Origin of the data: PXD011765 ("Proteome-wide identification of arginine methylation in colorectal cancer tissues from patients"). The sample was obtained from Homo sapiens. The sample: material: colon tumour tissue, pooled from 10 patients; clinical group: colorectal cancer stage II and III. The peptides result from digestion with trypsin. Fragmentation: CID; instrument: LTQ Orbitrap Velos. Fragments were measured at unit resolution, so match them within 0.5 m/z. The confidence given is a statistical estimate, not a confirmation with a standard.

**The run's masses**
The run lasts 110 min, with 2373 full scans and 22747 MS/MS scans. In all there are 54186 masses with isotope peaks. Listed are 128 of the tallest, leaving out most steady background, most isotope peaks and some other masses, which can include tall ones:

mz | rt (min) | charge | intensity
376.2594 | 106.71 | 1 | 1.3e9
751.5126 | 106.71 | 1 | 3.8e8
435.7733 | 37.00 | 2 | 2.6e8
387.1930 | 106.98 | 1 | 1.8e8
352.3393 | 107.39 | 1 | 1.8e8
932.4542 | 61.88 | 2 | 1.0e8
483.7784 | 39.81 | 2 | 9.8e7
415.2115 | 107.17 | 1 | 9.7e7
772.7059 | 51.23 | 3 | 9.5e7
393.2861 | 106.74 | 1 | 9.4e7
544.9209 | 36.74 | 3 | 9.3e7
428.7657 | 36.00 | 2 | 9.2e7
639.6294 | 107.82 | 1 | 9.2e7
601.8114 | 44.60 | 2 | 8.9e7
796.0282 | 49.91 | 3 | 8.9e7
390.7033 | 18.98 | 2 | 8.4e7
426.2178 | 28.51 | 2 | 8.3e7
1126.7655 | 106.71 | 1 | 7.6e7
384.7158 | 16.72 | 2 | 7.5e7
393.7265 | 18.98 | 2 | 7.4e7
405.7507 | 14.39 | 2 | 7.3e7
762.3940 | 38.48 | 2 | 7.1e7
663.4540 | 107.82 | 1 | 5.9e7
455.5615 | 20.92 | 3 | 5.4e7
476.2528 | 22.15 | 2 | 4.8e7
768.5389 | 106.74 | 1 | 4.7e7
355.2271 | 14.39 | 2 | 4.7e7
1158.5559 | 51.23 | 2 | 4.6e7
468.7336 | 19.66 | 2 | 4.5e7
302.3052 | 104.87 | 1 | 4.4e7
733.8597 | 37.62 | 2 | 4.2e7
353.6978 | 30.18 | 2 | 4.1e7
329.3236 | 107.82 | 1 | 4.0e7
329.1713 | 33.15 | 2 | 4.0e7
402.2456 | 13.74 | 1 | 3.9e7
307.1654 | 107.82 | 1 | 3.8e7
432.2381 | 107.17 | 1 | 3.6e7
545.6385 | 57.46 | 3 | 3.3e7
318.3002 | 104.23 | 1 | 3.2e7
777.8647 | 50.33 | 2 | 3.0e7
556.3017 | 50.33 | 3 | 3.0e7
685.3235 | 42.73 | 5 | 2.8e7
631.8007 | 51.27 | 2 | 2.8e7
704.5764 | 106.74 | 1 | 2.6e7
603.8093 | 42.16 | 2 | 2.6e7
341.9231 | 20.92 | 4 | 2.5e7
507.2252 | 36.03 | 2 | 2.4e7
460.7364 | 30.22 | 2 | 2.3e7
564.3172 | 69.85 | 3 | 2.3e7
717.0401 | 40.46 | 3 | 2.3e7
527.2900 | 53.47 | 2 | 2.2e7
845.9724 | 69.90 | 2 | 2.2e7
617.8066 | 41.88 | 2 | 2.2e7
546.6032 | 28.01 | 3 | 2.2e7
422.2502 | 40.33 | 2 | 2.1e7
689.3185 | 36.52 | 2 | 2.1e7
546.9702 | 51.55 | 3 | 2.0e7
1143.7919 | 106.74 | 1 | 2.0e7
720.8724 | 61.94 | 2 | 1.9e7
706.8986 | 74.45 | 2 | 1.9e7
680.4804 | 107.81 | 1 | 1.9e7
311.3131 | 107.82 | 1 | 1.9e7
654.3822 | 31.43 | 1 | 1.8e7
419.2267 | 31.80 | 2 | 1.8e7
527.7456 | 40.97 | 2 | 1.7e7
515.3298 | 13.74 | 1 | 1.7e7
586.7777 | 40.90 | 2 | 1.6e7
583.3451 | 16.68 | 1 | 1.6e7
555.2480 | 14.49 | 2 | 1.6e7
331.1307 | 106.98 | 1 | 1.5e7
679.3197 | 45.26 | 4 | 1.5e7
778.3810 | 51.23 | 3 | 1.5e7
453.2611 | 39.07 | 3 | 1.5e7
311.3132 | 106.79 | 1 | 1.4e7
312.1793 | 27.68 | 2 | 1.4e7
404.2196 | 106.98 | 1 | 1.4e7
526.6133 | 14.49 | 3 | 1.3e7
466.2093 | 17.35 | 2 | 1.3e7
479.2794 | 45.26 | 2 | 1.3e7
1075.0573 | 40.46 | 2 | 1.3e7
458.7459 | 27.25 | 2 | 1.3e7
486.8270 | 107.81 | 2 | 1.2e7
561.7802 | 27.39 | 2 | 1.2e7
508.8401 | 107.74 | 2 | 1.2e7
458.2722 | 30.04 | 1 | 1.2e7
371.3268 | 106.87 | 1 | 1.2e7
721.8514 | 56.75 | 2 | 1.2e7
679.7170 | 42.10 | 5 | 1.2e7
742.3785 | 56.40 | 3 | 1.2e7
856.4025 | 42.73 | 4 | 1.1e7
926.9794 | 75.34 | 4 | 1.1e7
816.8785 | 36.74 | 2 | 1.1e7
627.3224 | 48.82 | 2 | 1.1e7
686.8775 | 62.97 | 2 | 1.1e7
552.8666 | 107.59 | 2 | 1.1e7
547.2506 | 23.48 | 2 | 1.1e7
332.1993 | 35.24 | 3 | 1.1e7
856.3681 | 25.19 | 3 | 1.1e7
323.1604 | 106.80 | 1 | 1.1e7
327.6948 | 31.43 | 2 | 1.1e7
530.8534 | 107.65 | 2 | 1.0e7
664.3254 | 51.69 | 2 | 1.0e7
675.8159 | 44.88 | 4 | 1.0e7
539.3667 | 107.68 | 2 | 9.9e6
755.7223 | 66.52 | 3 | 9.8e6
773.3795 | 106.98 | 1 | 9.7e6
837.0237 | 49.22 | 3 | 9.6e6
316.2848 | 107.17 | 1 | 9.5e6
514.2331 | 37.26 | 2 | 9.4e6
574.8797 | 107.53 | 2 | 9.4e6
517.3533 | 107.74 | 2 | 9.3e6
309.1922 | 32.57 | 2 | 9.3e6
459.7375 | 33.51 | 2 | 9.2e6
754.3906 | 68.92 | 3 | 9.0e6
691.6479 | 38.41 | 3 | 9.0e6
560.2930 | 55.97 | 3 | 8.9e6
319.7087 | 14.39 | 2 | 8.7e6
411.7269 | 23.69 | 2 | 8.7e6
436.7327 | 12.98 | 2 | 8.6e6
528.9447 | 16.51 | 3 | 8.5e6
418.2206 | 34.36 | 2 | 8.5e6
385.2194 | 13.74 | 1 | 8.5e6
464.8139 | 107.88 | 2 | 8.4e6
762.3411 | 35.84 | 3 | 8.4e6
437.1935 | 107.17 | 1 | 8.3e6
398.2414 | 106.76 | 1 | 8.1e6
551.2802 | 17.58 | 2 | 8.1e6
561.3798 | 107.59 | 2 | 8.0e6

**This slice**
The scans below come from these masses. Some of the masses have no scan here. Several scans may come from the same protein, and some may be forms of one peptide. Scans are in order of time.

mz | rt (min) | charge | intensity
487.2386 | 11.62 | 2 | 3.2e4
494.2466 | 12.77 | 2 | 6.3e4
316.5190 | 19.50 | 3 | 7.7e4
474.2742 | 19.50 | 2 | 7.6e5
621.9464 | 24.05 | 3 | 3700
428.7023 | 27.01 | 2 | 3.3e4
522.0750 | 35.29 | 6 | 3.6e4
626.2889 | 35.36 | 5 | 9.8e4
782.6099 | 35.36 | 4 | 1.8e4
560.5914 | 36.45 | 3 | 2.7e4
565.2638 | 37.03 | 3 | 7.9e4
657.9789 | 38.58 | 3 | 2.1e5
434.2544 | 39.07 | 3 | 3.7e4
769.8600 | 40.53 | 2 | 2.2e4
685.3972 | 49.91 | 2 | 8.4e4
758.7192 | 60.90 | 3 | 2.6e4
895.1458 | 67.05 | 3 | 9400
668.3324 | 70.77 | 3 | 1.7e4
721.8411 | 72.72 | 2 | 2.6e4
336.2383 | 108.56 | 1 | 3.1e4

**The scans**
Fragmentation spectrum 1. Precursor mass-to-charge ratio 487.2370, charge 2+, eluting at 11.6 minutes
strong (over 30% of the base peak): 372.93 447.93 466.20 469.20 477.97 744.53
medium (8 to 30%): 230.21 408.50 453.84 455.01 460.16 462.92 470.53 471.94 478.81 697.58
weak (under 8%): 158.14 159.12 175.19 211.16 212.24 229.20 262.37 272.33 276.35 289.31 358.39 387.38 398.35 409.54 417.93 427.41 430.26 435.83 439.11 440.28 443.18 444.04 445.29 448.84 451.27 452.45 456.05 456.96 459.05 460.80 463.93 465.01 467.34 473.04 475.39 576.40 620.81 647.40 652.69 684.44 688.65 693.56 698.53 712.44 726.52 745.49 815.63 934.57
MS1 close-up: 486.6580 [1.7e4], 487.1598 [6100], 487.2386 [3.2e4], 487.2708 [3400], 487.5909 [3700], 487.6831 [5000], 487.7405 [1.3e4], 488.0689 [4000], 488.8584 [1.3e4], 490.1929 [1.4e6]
What each peak is: [(175.19, "y1"), (262.37, "y2"), (576.40, "y5"), (647.40, "y6"), (744.53, "y7"), (372.93, "y7++"), (408.50, "y8++"), (159.12, "b2"), (230.21, "b3"), (398.35, "b5"), (712.44, "b8"), (430.26, "y4-H2O"), (726.52, "y7-H2O"), (684.44, "a8"), (477.97, "parent-H2O++"), (745.49, "y7 isotope")]
First choice: TGAPAQADSR - 99%
Source protein: Transcription factor BTF3 (BTF3, P20290)

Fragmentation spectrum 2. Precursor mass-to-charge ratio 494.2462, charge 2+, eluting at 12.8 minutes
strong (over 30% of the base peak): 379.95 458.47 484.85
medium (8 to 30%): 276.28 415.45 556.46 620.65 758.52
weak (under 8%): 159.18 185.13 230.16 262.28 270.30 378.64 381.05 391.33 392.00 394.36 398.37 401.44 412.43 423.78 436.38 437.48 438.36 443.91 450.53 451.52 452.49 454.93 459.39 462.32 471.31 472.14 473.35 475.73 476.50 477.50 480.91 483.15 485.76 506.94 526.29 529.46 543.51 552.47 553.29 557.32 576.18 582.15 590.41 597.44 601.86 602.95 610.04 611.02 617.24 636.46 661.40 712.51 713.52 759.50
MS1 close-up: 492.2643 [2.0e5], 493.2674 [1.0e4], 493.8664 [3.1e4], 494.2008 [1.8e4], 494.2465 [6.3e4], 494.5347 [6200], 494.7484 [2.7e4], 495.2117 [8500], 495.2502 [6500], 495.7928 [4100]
Compared with scan 1, this peptide measures about 14.02 Da heavier. Shared peaks include scan 1's b2, b3, b5 and b8. Shifted by that mass, divided by the ion's charge: that scan's y2 to 276.28, y5 to 590.41, y6 to 661.40, y7 to 758.52, y7++ to 379.95.
What each peak is: [(276.28, "y2"), (391.33, "y3"), (462.32, "y4"), (590.41, "y5"), (661.40, "y6"), (758.52, "y7"), (379.95, "y7++"), (415.45, "y8++"), (443.91, "y9++"), (159.18, "b2"), (230.16, "b3"), (398.37, "b5"), (712.51, "b8"), (484.85, "parent-H2O++"), (713.52, "b8 isotope"), (759.50, "y7 isotope")]
First choice: TGAPAQADSR(me) - 99%
Source protein: Transcription factor BTF3 (BTF3, P20290)

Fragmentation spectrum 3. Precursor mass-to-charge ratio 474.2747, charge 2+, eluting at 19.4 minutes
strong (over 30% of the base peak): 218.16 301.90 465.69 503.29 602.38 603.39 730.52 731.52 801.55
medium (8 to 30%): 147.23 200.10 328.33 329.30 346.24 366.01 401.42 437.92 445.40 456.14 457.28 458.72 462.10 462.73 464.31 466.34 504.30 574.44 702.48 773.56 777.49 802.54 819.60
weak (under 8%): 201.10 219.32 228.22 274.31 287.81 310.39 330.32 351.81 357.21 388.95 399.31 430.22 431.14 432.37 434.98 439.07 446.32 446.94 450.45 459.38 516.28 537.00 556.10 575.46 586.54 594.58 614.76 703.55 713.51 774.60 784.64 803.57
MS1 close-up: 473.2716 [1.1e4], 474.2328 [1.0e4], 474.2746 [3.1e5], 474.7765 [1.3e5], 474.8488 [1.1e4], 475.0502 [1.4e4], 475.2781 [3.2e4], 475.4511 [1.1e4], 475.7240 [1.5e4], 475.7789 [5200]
What each peak is: [(147.23, "y1"), (218.16, "y2"), (346.24, "y3"), (445.40, "y4"), (516.28, "y5"), (777.49, "y8"), (228.22, "b2"), (432.37, "b4"), (503.29, "b5"), (602.38, "b6"), (301.90, "b6++"), (730.52, "b7"), (801.55, "b8"), (401.42, "b8++"), (329.30, "y3-NH3"), (200.10, "a2 or y2-H2O"), (465.69, "parent-H2O++"), (504.30, "b5 isotope"), (603.39, "b6 isotope"), (731.52, "b7 isotope"), (802.54, "b8 isotope")]
First choice: R(me)GGFAVQAK - 99%
Source protein: Ribosome biogenesis protein BRX1 homolog (BRIX1, Q8TDN6)

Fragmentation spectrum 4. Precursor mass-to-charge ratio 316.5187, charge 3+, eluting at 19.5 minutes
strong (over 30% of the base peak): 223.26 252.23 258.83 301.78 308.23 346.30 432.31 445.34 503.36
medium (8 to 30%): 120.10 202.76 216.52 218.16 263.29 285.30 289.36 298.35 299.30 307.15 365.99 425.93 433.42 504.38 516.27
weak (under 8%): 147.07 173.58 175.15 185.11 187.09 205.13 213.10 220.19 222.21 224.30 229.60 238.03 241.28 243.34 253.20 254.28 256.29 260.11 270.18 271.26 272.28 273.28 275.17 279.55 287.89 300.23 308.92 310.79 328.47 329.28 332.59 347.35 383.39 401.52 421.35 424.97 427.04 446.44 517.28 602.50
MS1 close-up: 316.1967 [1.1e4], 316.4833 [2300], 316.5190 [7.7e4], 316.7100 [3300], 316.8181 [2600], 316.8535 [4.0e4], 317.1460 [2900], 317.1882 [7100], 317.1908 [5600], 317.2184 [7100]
Same neutral mass as scan 3, in a different charge state and at about the same time. Recurring here: scan 3's b4, b5, b6, b6++, y2, y3, y4 and y5.
What each peak is: [(218.16, "y2"), (346.30, "y3"), (445.34, "y4"), (223.26, "y4++"), (516.27, "y5"), (258.83, "y5++"), (285.30, "b3"), (432.31, "b4"), (503.36, "b5"), (252.23, "b5++"), (602.50, "b6"), (301.78, "b6++"), (365.99, "b7++"), (329.28, "y3-NH3"), (120.10, "imm F"), (433.42, "b4 isotope"), (446.44, "y4 isotope"), (504.38, "b5 isotope"), (517.28, "y5 isotope")]
First choice: R(me)GGFAVQAK - 99%
Source protein: Ribosome biogenesis protein BRX1 homolog (BRIX1, Q8TDN6)

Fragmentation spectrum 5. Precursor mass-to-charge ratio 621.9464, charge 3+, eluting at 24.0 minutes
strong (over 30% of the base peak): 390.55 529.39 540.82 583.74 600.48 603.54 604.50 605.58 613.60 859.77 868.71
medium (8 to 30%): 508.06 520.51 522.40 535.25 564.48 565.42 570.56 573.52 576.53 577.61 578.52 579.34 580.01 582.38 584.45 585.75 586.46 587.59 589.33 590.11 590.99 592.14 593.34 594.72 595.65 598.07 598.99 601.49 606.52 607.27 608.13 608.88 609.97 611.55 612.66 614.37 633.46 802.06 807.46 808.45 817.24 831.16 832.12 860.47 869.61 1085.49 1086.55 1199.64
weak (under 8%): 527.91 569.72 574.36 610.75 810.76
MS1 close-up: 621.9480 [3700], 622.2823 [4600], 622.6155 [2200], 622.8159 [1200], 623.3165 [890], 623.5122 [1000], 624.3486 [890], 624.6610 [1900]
What each peak is: [(390.55, "y8++"), (529.39, "y10++"), (810.76, "y14++"), (540.82, "y14+++"), (583.74, "y15+++"), (564.48, "b4"), (807.46, "b6"), (1085.49, "b8"), (607.27, "b10++"), (831.16, "b14++"), (859.77, "b15++"), (633.46, "y6-H2O"), (569.72, "b9-H2O++"), (808.45, "b6 isotope"), (1086.55, "b8 isotope")]
First choice: DEYRQDYDAGR(me)GGYGK - 98%
Source protein: Nuclear cap-binding protein subunit 2 (NCBP2, P52298)

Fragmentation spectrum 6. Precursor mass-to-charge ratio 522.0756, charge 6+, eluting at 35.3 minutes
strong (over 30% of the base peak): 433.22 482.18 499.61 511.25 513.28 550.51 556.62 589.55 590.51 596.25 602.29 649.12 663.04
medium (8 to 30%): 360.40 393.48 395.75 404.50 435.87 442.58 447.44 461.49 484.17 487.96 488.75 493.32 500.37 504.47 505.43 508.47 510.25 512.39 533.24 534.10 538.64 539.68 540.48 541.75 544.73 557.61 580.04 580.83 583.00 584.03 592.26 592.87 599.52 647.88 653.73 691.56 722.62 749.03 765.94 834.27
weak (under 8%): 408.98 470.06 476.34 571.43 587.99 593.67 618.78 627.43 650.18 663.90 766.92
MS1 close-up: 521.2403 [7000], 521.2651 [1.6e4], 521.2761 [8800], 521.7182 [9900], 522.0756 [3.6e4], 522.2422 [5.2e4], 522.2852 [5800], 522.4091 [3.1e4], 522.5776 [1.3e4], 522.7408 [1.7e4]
What each peak is: [(765.94, "y15++"), (511.25, "y15+++"), (602.29, "y18+++"), (589.55, "b11++"), (663.04, "b12++"), (691.56, "b13++"), (749.03, "b14++"), (627.43, "y6-NH3"), (649.12, "b18+++ or y13++"), (722.62, "y21+++ or y14++")]
First choice: HTM(ox)HVGR(me)GGDVFGDTSFLSNHGGSSGSTHR - 90%
Source protein: Cdc42 effector protein 1 (CDC42EP1, Q00587)

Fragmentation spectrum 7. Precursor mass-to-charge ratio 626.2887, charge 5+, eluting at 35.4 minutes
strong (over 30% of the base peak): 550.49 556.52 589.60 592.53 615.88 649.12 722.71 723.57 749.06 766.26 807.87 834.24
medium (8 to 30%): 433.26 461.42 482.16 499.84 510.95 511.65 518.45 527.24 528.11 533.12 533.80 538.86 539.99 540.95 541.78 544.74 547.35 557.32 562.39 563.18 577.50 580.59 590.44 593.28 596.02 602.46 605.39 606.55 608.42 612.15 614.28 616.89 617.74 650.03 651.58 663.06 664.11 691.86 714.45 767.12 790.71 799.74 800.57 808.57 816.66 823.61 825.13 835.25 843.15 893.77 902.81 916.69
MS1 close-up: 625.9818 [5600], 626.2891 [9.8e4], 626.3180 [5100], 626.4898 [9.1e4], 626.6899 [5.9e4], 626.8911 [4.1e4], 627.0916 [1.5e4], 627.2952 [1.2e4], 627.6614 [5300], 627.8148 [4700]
The same neutral mass as scan 6, in a different charge state and at about the same time. Recurring here: that scan's b11++, b12++, b14++ and y15++.
What each peak is: [(592.53, "y12++"), (766.26, "y15++"), (816.66, "y16++"), (589.60, "b11++"), (663.06, "b12++"), (749.06, "b14++"), (843.15, "b16++"), (916.69, "b17++"), (649.12, "b18+++ or y13++"), (722.71, "y21+++ or y14++")]
First choice: HTM(ox)HVGR(me)GGDVFGDTSFLSNHGGSSGSTHR - 90%
Source protein: Cdc42 effector protein 1 (CDC42EP1, Q00587)

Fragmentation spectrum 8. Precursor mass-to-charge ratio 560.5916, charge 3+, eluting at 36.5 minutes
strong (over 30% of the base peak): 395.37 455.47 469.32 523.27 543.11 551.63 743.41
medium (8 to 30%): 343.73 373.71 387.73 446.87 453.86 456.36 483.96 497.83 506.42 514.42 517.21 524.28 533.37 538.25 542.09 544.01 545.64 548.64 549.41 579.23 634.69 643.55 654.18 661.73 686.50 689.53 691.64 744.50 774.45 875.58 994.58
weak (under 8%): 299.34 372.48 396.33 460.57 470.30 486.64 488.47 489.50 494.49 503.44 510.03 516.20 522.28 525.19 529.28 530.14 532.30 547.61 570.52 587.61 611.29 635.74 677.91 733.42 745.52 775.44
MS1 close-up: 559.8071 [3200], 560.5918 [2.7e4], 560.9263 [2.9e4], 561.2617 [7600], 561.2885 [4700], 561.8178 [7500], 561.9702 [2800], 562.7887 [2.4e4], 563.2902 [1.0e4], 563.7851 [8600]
What each peak is: [(395.37, "y3"), (523.27, "y4"), (686.50, "y5"), (343.73, "y5++"), (743.41, "y6"), (372.48, "y6++"), (453.86, "y7++"), (611.29, "b4"), (774.45, "b5"), (387.73, "b5++"), (994.58, "b7"), (497.83, "b7++"), (579.23, "b8++"), (643.55, "b9++"), (299.34, "a2"), (469.32, "a3 or b6++"), (506.42, "y11+++ or y4-NH3"), (396.33, "y3 isotope"), (524.28, "y4 isotope"), (744.50, "y6 isotope"), (775.44, "b5 isotope")]
First choice: YYR(me)NYYGYQGYR - 99%
Source protein: Heterogeneous nuclear ribonucleoprotein U-like protein 2 (HNRNPUL2, Q1KMD3)

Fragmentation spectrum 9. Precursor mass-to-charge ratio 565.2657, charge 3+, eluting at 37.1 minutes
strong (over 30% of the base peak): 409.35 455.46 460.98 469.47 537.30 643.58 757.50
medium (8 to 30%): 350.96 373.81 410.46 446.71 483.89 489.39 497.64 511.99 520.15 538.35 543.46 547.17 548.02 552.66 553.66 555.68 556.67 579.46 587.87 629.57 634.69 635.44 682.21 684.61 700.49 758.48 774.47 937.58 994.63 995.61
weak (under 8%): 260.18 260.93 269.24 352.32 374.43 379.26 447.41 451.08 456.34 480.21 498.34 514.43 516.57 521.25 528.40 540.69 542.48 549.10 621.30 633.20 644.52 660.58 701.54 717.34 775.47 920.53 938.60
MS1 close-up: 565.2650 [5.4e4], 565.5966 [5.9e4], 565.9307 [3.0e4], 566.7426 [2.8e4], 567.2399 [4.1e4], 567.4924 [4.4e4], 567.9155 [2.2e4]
Against scan 8, this peptide measures about 14.02 Da heavier. Recurring here: that scan's b5, b7, b8++ and b9++. Moved by the same mass, divided by the ion's charge: scan 8's y3 to 409.35, y4 to 537.30, y5 to 700.49, y5++ to 350.96, y6 to 757.50.
What each peak is: [(352.32, "y2"), (409.35, "y3"), (537.30, "y4"), (269.24, "y4++"), (700.49, "y5"), (350.96, "y5++"), (757.50, "y6"), (379.26, "y6++"), (920.53, "y7"), (460.98, "y7++"), (542.48, "y8++"), (684.61, "y10++"), (774.47, "b5"), (937.58, "b6"), (994.63, "b7"), (579.46, "b8++"), (643.58, "b9++"), (469.47, "b6++ or a3"), (410.46, "y3 isotope"), (538.35, "y4 isotope"), (701.54, "y5 isotope"), (758.48, "y6 isotope"), (775.47, "b5 isotope"), (938.60, "b6 isotope"), (995.61, "b7 isotope")]
First choice: YYR(me)NYYGYQGYR(me) - 80%
Source protein: Heterogeneous nuclear ribonucleoprotein U-like protein 2 (HNRNPUL2, Q1KMD3), if the peptide is right

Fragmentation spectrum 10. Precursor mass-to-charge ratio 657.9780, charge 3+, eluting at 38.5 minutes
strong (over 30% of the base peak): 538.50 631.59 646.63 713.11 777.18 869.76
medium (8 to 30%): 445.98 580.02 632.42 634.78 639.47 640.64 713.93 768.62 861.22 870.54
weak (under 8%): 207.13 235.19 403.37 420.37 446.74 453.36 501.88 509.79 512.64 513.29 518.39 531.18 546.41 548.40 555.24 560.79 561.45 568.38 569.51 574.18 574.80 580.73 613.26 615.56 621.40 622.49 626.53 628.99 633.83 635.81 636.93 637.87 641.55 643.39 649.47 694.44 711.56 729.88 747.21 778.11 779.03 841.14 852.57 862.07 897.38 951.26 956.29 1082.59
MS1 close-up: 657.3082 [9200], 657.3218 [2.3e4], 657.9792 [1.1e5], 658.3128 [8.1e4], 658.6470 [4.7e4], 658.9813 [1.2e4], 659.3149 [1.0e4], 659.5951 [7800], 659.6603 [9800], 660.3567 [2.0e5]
What each peak is: [(445.98, "y8++"), (509.79, "y9++"), (538.50, "y10++"), (631.59, "y11++"), (713.11, "y12++"), (777.18, "y13++"), (841.14, "y14++"), (869.76, "y15++"), (580.02, "y15+++"), (634.78, "y16+++"), (235.19, "b2"), (420.37, "b4"), (548.40, "b5"), (897.38, "b7"), (1082.59, "b9"), (768.62, "y13-NH3++"), (861.22, "y15-NH3++"), (531.18, "b5-NH3"), (207.13, "a2")]
First choice: AYGQQYWGQPGNR(me)GGYR - 90%; else AYGQQYWGQPGNRGGYR(me) - 10%
Source protein: Heterogeneous nuclear ribonucleoprotein U-like protein 2 (HNRNPUL2, Q1KMD3)

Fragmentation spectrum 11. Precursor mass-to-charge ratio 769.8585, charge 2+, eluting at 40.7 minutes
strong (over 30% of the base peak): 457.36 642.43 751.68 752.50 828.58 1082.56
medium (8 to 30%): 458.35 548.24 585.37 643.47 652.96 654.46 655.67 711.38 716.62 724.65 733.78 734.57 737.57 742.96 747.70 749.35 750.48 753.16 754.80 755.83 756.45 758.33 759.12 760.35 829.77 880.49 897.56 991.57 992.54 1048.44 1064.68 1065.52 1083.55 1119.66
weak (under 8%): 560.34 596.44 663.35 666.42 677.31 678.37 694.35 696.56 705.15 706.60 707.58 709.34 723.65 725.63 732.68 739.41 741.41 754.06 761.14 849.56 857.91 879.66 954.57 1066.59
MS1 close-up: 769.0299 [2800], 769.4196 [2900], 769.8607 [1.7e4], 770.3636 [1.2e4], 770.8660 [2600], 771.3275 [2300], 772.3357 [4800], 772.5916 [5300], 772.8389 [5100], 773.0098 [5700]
Against scan 10, the neutral mass is about 433.21 Da lighter. Shared peaks include that scan's b5, b7 and b9. Shifted by that mass, divided by the ion's charge: scan 10's y13++ to 560.34 (y9++ here), y15++ to 652.96 (y11++ here).
What each peak is: [(457.36, "y4"), (585.37, "y5"), (642.43, "y6"), (828.58, "y7"), (991.57, "y8"), (1119.66, "y9"), (560.34, "y9++"), (652.96, "y11++"), (734.57, "y12++"), (548.24, "b5"), (711.38, "b6"), (897.56, "b7"), (954.57, "b8"), (1082.56, "b9"), (694.35, "b6-NH3"), (880.49, "b7-NH3"), (1065.52, "b9-NH3"), (458.35, "y4 isotope"), (643.47, "y6 isotope"), (829.77, "y7 isotope"), (992.54, "y8 isotope"), (1066.59, "b9-NH3 isotope"), (1083.55, "b9 isotope")]
First choice: AYGQQYWGQPGNR(me) - 99%
Source protein: Heterogeneous nuclear ribonucleoprotein U-like protein 2 (HNRNPUL2, Q1KMD3)

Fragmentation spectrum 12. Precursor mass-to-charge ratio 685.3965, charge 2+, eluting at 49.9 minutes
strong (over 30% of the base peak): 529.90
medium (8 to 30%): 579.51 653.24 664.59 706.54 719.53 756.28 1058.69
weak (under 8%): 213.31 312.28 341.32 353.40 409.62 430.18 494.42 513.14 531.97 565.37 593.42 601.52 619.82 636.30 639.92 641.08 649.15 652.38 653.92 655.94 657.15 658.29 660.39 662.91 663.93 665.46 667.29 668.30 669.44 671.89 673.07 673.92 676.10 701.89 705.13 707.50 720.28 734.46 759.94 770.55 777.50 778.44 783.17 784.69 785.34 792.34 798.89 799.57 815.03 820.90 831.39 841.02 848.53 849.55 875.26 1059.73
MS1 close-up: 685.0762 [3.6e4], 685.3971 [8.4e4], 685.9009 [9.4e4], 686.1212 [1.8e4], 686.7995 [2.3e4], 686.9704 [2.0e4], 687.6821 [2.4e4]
What each peak is: [(706.54, "y6"), (777.50, "y7"), (1058.69, "y10"), (529.90, "y10++"), (579.51, "y11++"), (593.42, "b6"), (664.59, "b7"), (665.46, "b7 isotope"), (707.50, "y6 isotope"), (778.44, "y7 isotope"), (1059.73, "y10 isotope")]
First choice: VLVPLAAPSM(ox)SVR(me) - 99%
Source protein: Protein capicua homolog (CIC, Q96RK0)

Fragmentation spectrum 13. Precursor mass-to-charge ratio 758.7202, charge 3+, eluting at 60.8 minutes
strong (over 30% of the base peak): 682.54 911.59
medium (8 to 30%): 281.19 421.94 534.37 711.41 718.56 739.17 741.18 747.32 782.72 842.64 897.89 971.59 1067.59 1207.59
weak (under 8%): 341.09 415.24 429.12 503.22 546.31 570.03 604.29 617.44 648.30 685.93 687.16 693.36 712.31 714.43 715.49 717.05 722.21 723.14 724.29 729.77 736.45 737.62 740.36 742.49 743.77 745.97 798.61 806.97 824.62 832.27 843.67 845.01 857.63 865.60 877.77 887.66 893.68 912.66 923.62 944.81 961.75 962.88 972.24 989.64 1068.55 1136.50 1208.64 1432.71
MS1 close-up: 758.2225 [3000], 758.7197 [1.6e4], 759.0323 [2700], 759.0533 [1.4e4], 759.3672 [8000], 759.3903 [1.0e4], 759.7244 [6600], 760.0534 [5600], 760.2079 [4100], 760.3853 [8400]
What each peak is: [(546.31, "y5"), (617.44, "y6"), (842.64, "y8"), (421.94, "y8++"), (1067.59, "y10"), (534.37, "y10++"), (570.03, "y11++"), (682.54, "y13++"), (739.17, "y14++"), (782.72, "y15++"), (832.27, "y16++"), (944.81, "y19++"), (711.41, "b7"), (798.61, "b8"), (911.59, "b9"), (1136.50, "b11"), (1207.59, "b12"), (1432.71, "b14"), (717.05, "b14++"), (415.24, "y3-NH3"), (693.36, "b7-H2O"), (712.31, "b7 isotope"), (843.67, "y8 isotope"), (912.66, "b9 isotope"), (1068.55, "y10 isotope"), (1208.64, "b12 isotope")]
First choice: WAEGPAVSLPQAPQPQAGGWGR(me) - 90%
Source protein: DENN domain-containing protein 11 (DENND11, A4D1U4)

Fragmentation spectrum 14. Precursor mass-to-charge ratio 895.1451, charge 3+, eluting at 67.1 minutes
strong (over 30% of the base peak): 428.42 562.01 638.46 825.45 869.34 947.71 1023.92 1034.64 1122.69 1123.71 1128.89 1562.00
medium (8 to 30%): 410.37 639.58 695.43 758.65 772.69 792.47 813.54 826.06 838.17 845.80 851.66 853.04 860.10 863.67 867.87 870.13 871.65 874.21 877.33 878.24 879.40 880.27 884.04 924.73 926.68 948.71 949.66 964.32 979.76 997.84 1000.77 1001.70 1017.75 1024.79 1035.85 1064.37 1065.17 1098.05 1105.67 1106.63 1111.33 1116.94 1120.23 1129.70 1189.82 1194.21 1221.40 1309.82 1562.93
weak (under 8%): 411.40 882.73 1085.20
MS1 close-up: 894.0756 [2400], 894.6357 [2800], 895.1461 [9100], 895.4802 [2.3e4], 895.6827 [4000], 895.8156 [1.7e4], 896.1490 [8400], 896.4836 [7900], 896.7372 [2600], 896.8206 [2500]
What each peak is: [(428.42, "y4"), (926.68, "y9"), (1122.69, "y11"), (562.01, "y11++"), (825.45, "y16++"), (869.34, "y17++"), (1023.92, "y20++"), (1221.40, "y24++"), (638.46, "b8"), (947.71, "b11"), (1034.64, "b12"), (1562.00, "b17"), (1000.77, "b21++"), (1105.67, "y11-NH3"), (860.10, "y17-H2O++"), (1017.75, "b12-NH3"), (772.69, "b17-H2O++"), (410.37, "b6-H2O or y4-H2O"), (1128.89, "y22++ or b24++"), (639.58, "b8 isotope"), (948.71, "b11 isotope"), (1123.71, "y11 isotope"), (1562.93, "b17 isotope")]
First choice: GGGAGQPLPLVSPPFSVPVQNGAQPPSK - 90%
Source protein: Protein capicua homolog (CIC, Q96RK0)

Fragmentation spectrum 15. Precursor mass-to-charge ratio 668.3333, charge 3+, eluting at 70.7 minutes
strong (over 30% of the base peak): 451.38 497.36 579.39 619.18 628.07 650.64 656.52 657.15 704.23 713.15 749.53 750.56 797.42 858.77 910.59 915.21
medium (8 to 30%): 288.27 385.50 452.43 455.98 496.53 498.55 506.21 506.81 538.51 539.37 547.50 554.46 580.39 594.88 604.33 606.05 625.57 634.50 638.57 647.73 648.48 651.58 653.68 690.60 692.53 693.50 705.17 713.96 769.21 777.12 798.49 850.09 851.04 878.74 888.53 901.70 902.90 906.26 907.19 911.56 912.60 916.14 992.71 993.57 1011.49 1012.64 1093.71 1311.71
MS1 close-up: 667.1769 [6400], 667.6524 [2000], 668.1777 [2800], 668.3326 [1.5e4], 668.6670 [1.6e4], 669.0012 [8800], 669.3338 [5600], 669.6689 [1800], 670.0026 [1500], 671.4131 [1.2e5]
What each peak is: [(288.27, "y2"), (451.38, "y3"), (579.39, "y4"), (692.53, "y5"), (749.53, "y6"), (992.71, "y8"), (1093.71, "y9"), (547.50, "y9++"), (634.50, "b4"), (797.42, "b5"), (910.59, "b6"), (455.98, "b6++"), (1011.49, "b7"), (506.21, "b7++"), (628.07, "b9++"), (1311.71, "b10"), (656.52, "b10++"), (713.15, "b11++"), (777.12, "b12++"), (858.77, "b13++"), (915.21, "b14++"), (538.51, "y9-H2O++"), (554.46, "b8-H2O++"), (452.43, "y3 isotope"), (580.39, "y4 isotope"), (693.50, "y5 isotope"), (750.56, "y6 isotope"), (798.49, "b5 isotope"), (911.56, "b6 isotope"), (1012.64, "b7 isotope")]
First choice: HFYWYLTNEGIQYLR - 99%
Source protein: Small ribosomal subunit protein eS10 (RPS10, P46783)

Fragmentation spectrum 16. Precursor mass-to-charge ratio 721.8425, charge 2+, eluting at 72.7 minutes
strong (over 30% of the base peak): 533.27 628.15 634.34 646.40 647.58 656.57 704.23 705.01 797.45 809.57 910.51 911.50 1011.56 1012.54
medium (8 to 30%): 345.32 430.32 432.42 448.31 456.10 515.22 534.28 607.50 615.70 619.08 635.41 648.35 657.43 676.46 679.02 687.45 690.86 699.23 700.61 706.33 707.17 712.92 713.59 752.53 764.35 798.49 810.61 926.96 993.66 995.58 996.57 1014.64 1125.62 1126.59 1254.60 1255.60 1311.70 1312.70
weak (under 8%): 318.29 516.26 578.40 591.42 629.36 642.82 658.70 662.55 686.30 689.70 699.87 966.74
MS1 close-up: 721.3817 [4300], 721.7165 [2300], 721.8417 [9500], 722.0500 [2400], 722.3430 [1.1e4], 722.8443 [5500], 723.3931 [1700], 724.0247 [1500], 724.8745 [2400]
Compared with scan 15, this peptide measures about 560.31 Da lighter. Shared peaks include scan 15's b4, b5, b6, b7, b9++, b10 and b10++. Moved by the same mass: that scan's y8 to 432.42 (y4 here), y9 to 533.27 (y5 here).
What each peak is: [(318.29, "y3"), (432.42, "y4"), (533.27, "y5"), (646.40, "y6"), (809.57, "y7"), (995.58, "y8"), (448.31, "b3"), (634.34, "b4"), (797.45, "b5"), (910.51, "b6"), (1011.56, "b7"), (1125.62, "b8"), (1254.60, "b9"), (628.15, "b9++"), (1311.70, "b10"), (656.57, "b10++"), (430.32, "b3-H2O"), (712.92, "parent-H2O++"), (534.28, "y5 isotope"), (635.41, "b4 isotope"), (798.49, "b5 isotope"), (810.61, "y7 isotope"), (911.50, "b6 isotope"), (1012.54, "b7 isotope"), (1255.60, "b9 isotope"), (1312.70, "b10 isotope")]
First choice: HFYWYLTNEGI - 99%
Source protein: Small ribosomal subunit protein eS10 (RPS10, P46783) (or a close relative)

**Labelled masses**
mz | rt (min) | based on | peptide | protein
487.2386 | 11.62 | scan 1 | TGAPAQADSR | BTF3
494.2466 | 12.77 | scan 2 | TGAPAQADSR(me) | BTF3
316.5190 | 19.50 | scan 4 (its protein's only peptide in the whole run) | R(me)GGFAVQAK | BRIX1 (rests on one peptide)
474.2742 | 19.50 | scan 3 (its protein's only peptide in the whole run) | R(me)GGFAVQAK | BRIX1 (rests on one peptide)
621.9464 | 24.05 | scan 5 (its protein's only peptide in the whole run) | DEYRQDYDAGR(me)GGYGK | NCBP2 (rests on one peptide)
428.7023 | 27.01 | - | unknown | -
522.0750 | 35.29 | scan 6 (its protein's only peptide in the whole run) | HTM(ox)HVGR(me)GGDVFGDTSFLSNHGGSSGSTHR | CDC42EP1 (rests on one peptide)
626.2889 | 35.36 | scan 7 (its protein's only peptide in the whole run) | HTM(ox)HVGR(me)GGDVFGDTSFLSNHGGSSGSTHR | CDC42EP1 (rests on one peptide)
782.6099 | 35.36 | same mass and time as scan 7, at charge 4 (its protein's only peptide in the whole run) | HTM(ox)HVGR(me)GGDVFGDTSFLSNHGGSSGSTHR | CDC42EP1 (rests on one peptide)
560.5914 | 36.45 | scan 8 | YYR(me)NYYGYQGYR | HNRNPUL2
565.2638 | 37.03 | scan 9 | YYR(me)NYYGYQGYR(me) (uncertain) | HNRNPUL2, if the peptide is right
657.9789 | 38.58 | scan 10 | AYGQQYWGQPGNR(me)GGYR (site uncertain) | HNRNPUL2
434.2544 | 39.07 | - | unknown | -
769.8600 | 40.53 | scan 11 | AYGQQYWGQPGNR(me) | HNRNPUL2
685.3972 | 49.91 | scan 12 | VLVPLAAPSM(ox)SVR(me) | CIC
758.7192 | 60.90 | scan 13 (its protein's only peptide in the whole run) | WAEGPAVSLPQAPQPQAGGWGR(me) | DENND11 (rests on one peptide)
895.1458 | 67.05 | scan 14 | GGGAGQPLPLVSPPFSVPVQNGAQPPSK | CIC
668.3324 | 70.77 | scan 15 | HFYWYLTNEGIQYLR | RPS10
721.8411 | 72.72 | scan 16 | HFYWYLTNEGI | RPS10 (or a close relative)
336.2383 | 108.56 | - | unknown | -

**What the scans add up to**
- Scans 8, 10 and 11: 3 peptides of Heterogeneous nuclear ribonucleoprotein U-like protein 2 (HNRNPUL2, Q1KMD3). These scans cover residues 672-688 and 736-747 of its 747 residues. Scan 9 may belong here too.
- Scans 12 and 14: 2 peptides of Protein capicua homolog (CIC, Q96RK0). These scans cover residues 1831-1871 of its 2517 residues.
- Scans 15 and 16: 2 peptides of Small ribosomal subunit protein eS10 (RPS10, P46783). These scans cover residues 66-80 of its 165 residues. 1 of the peptides could also come from a close relative.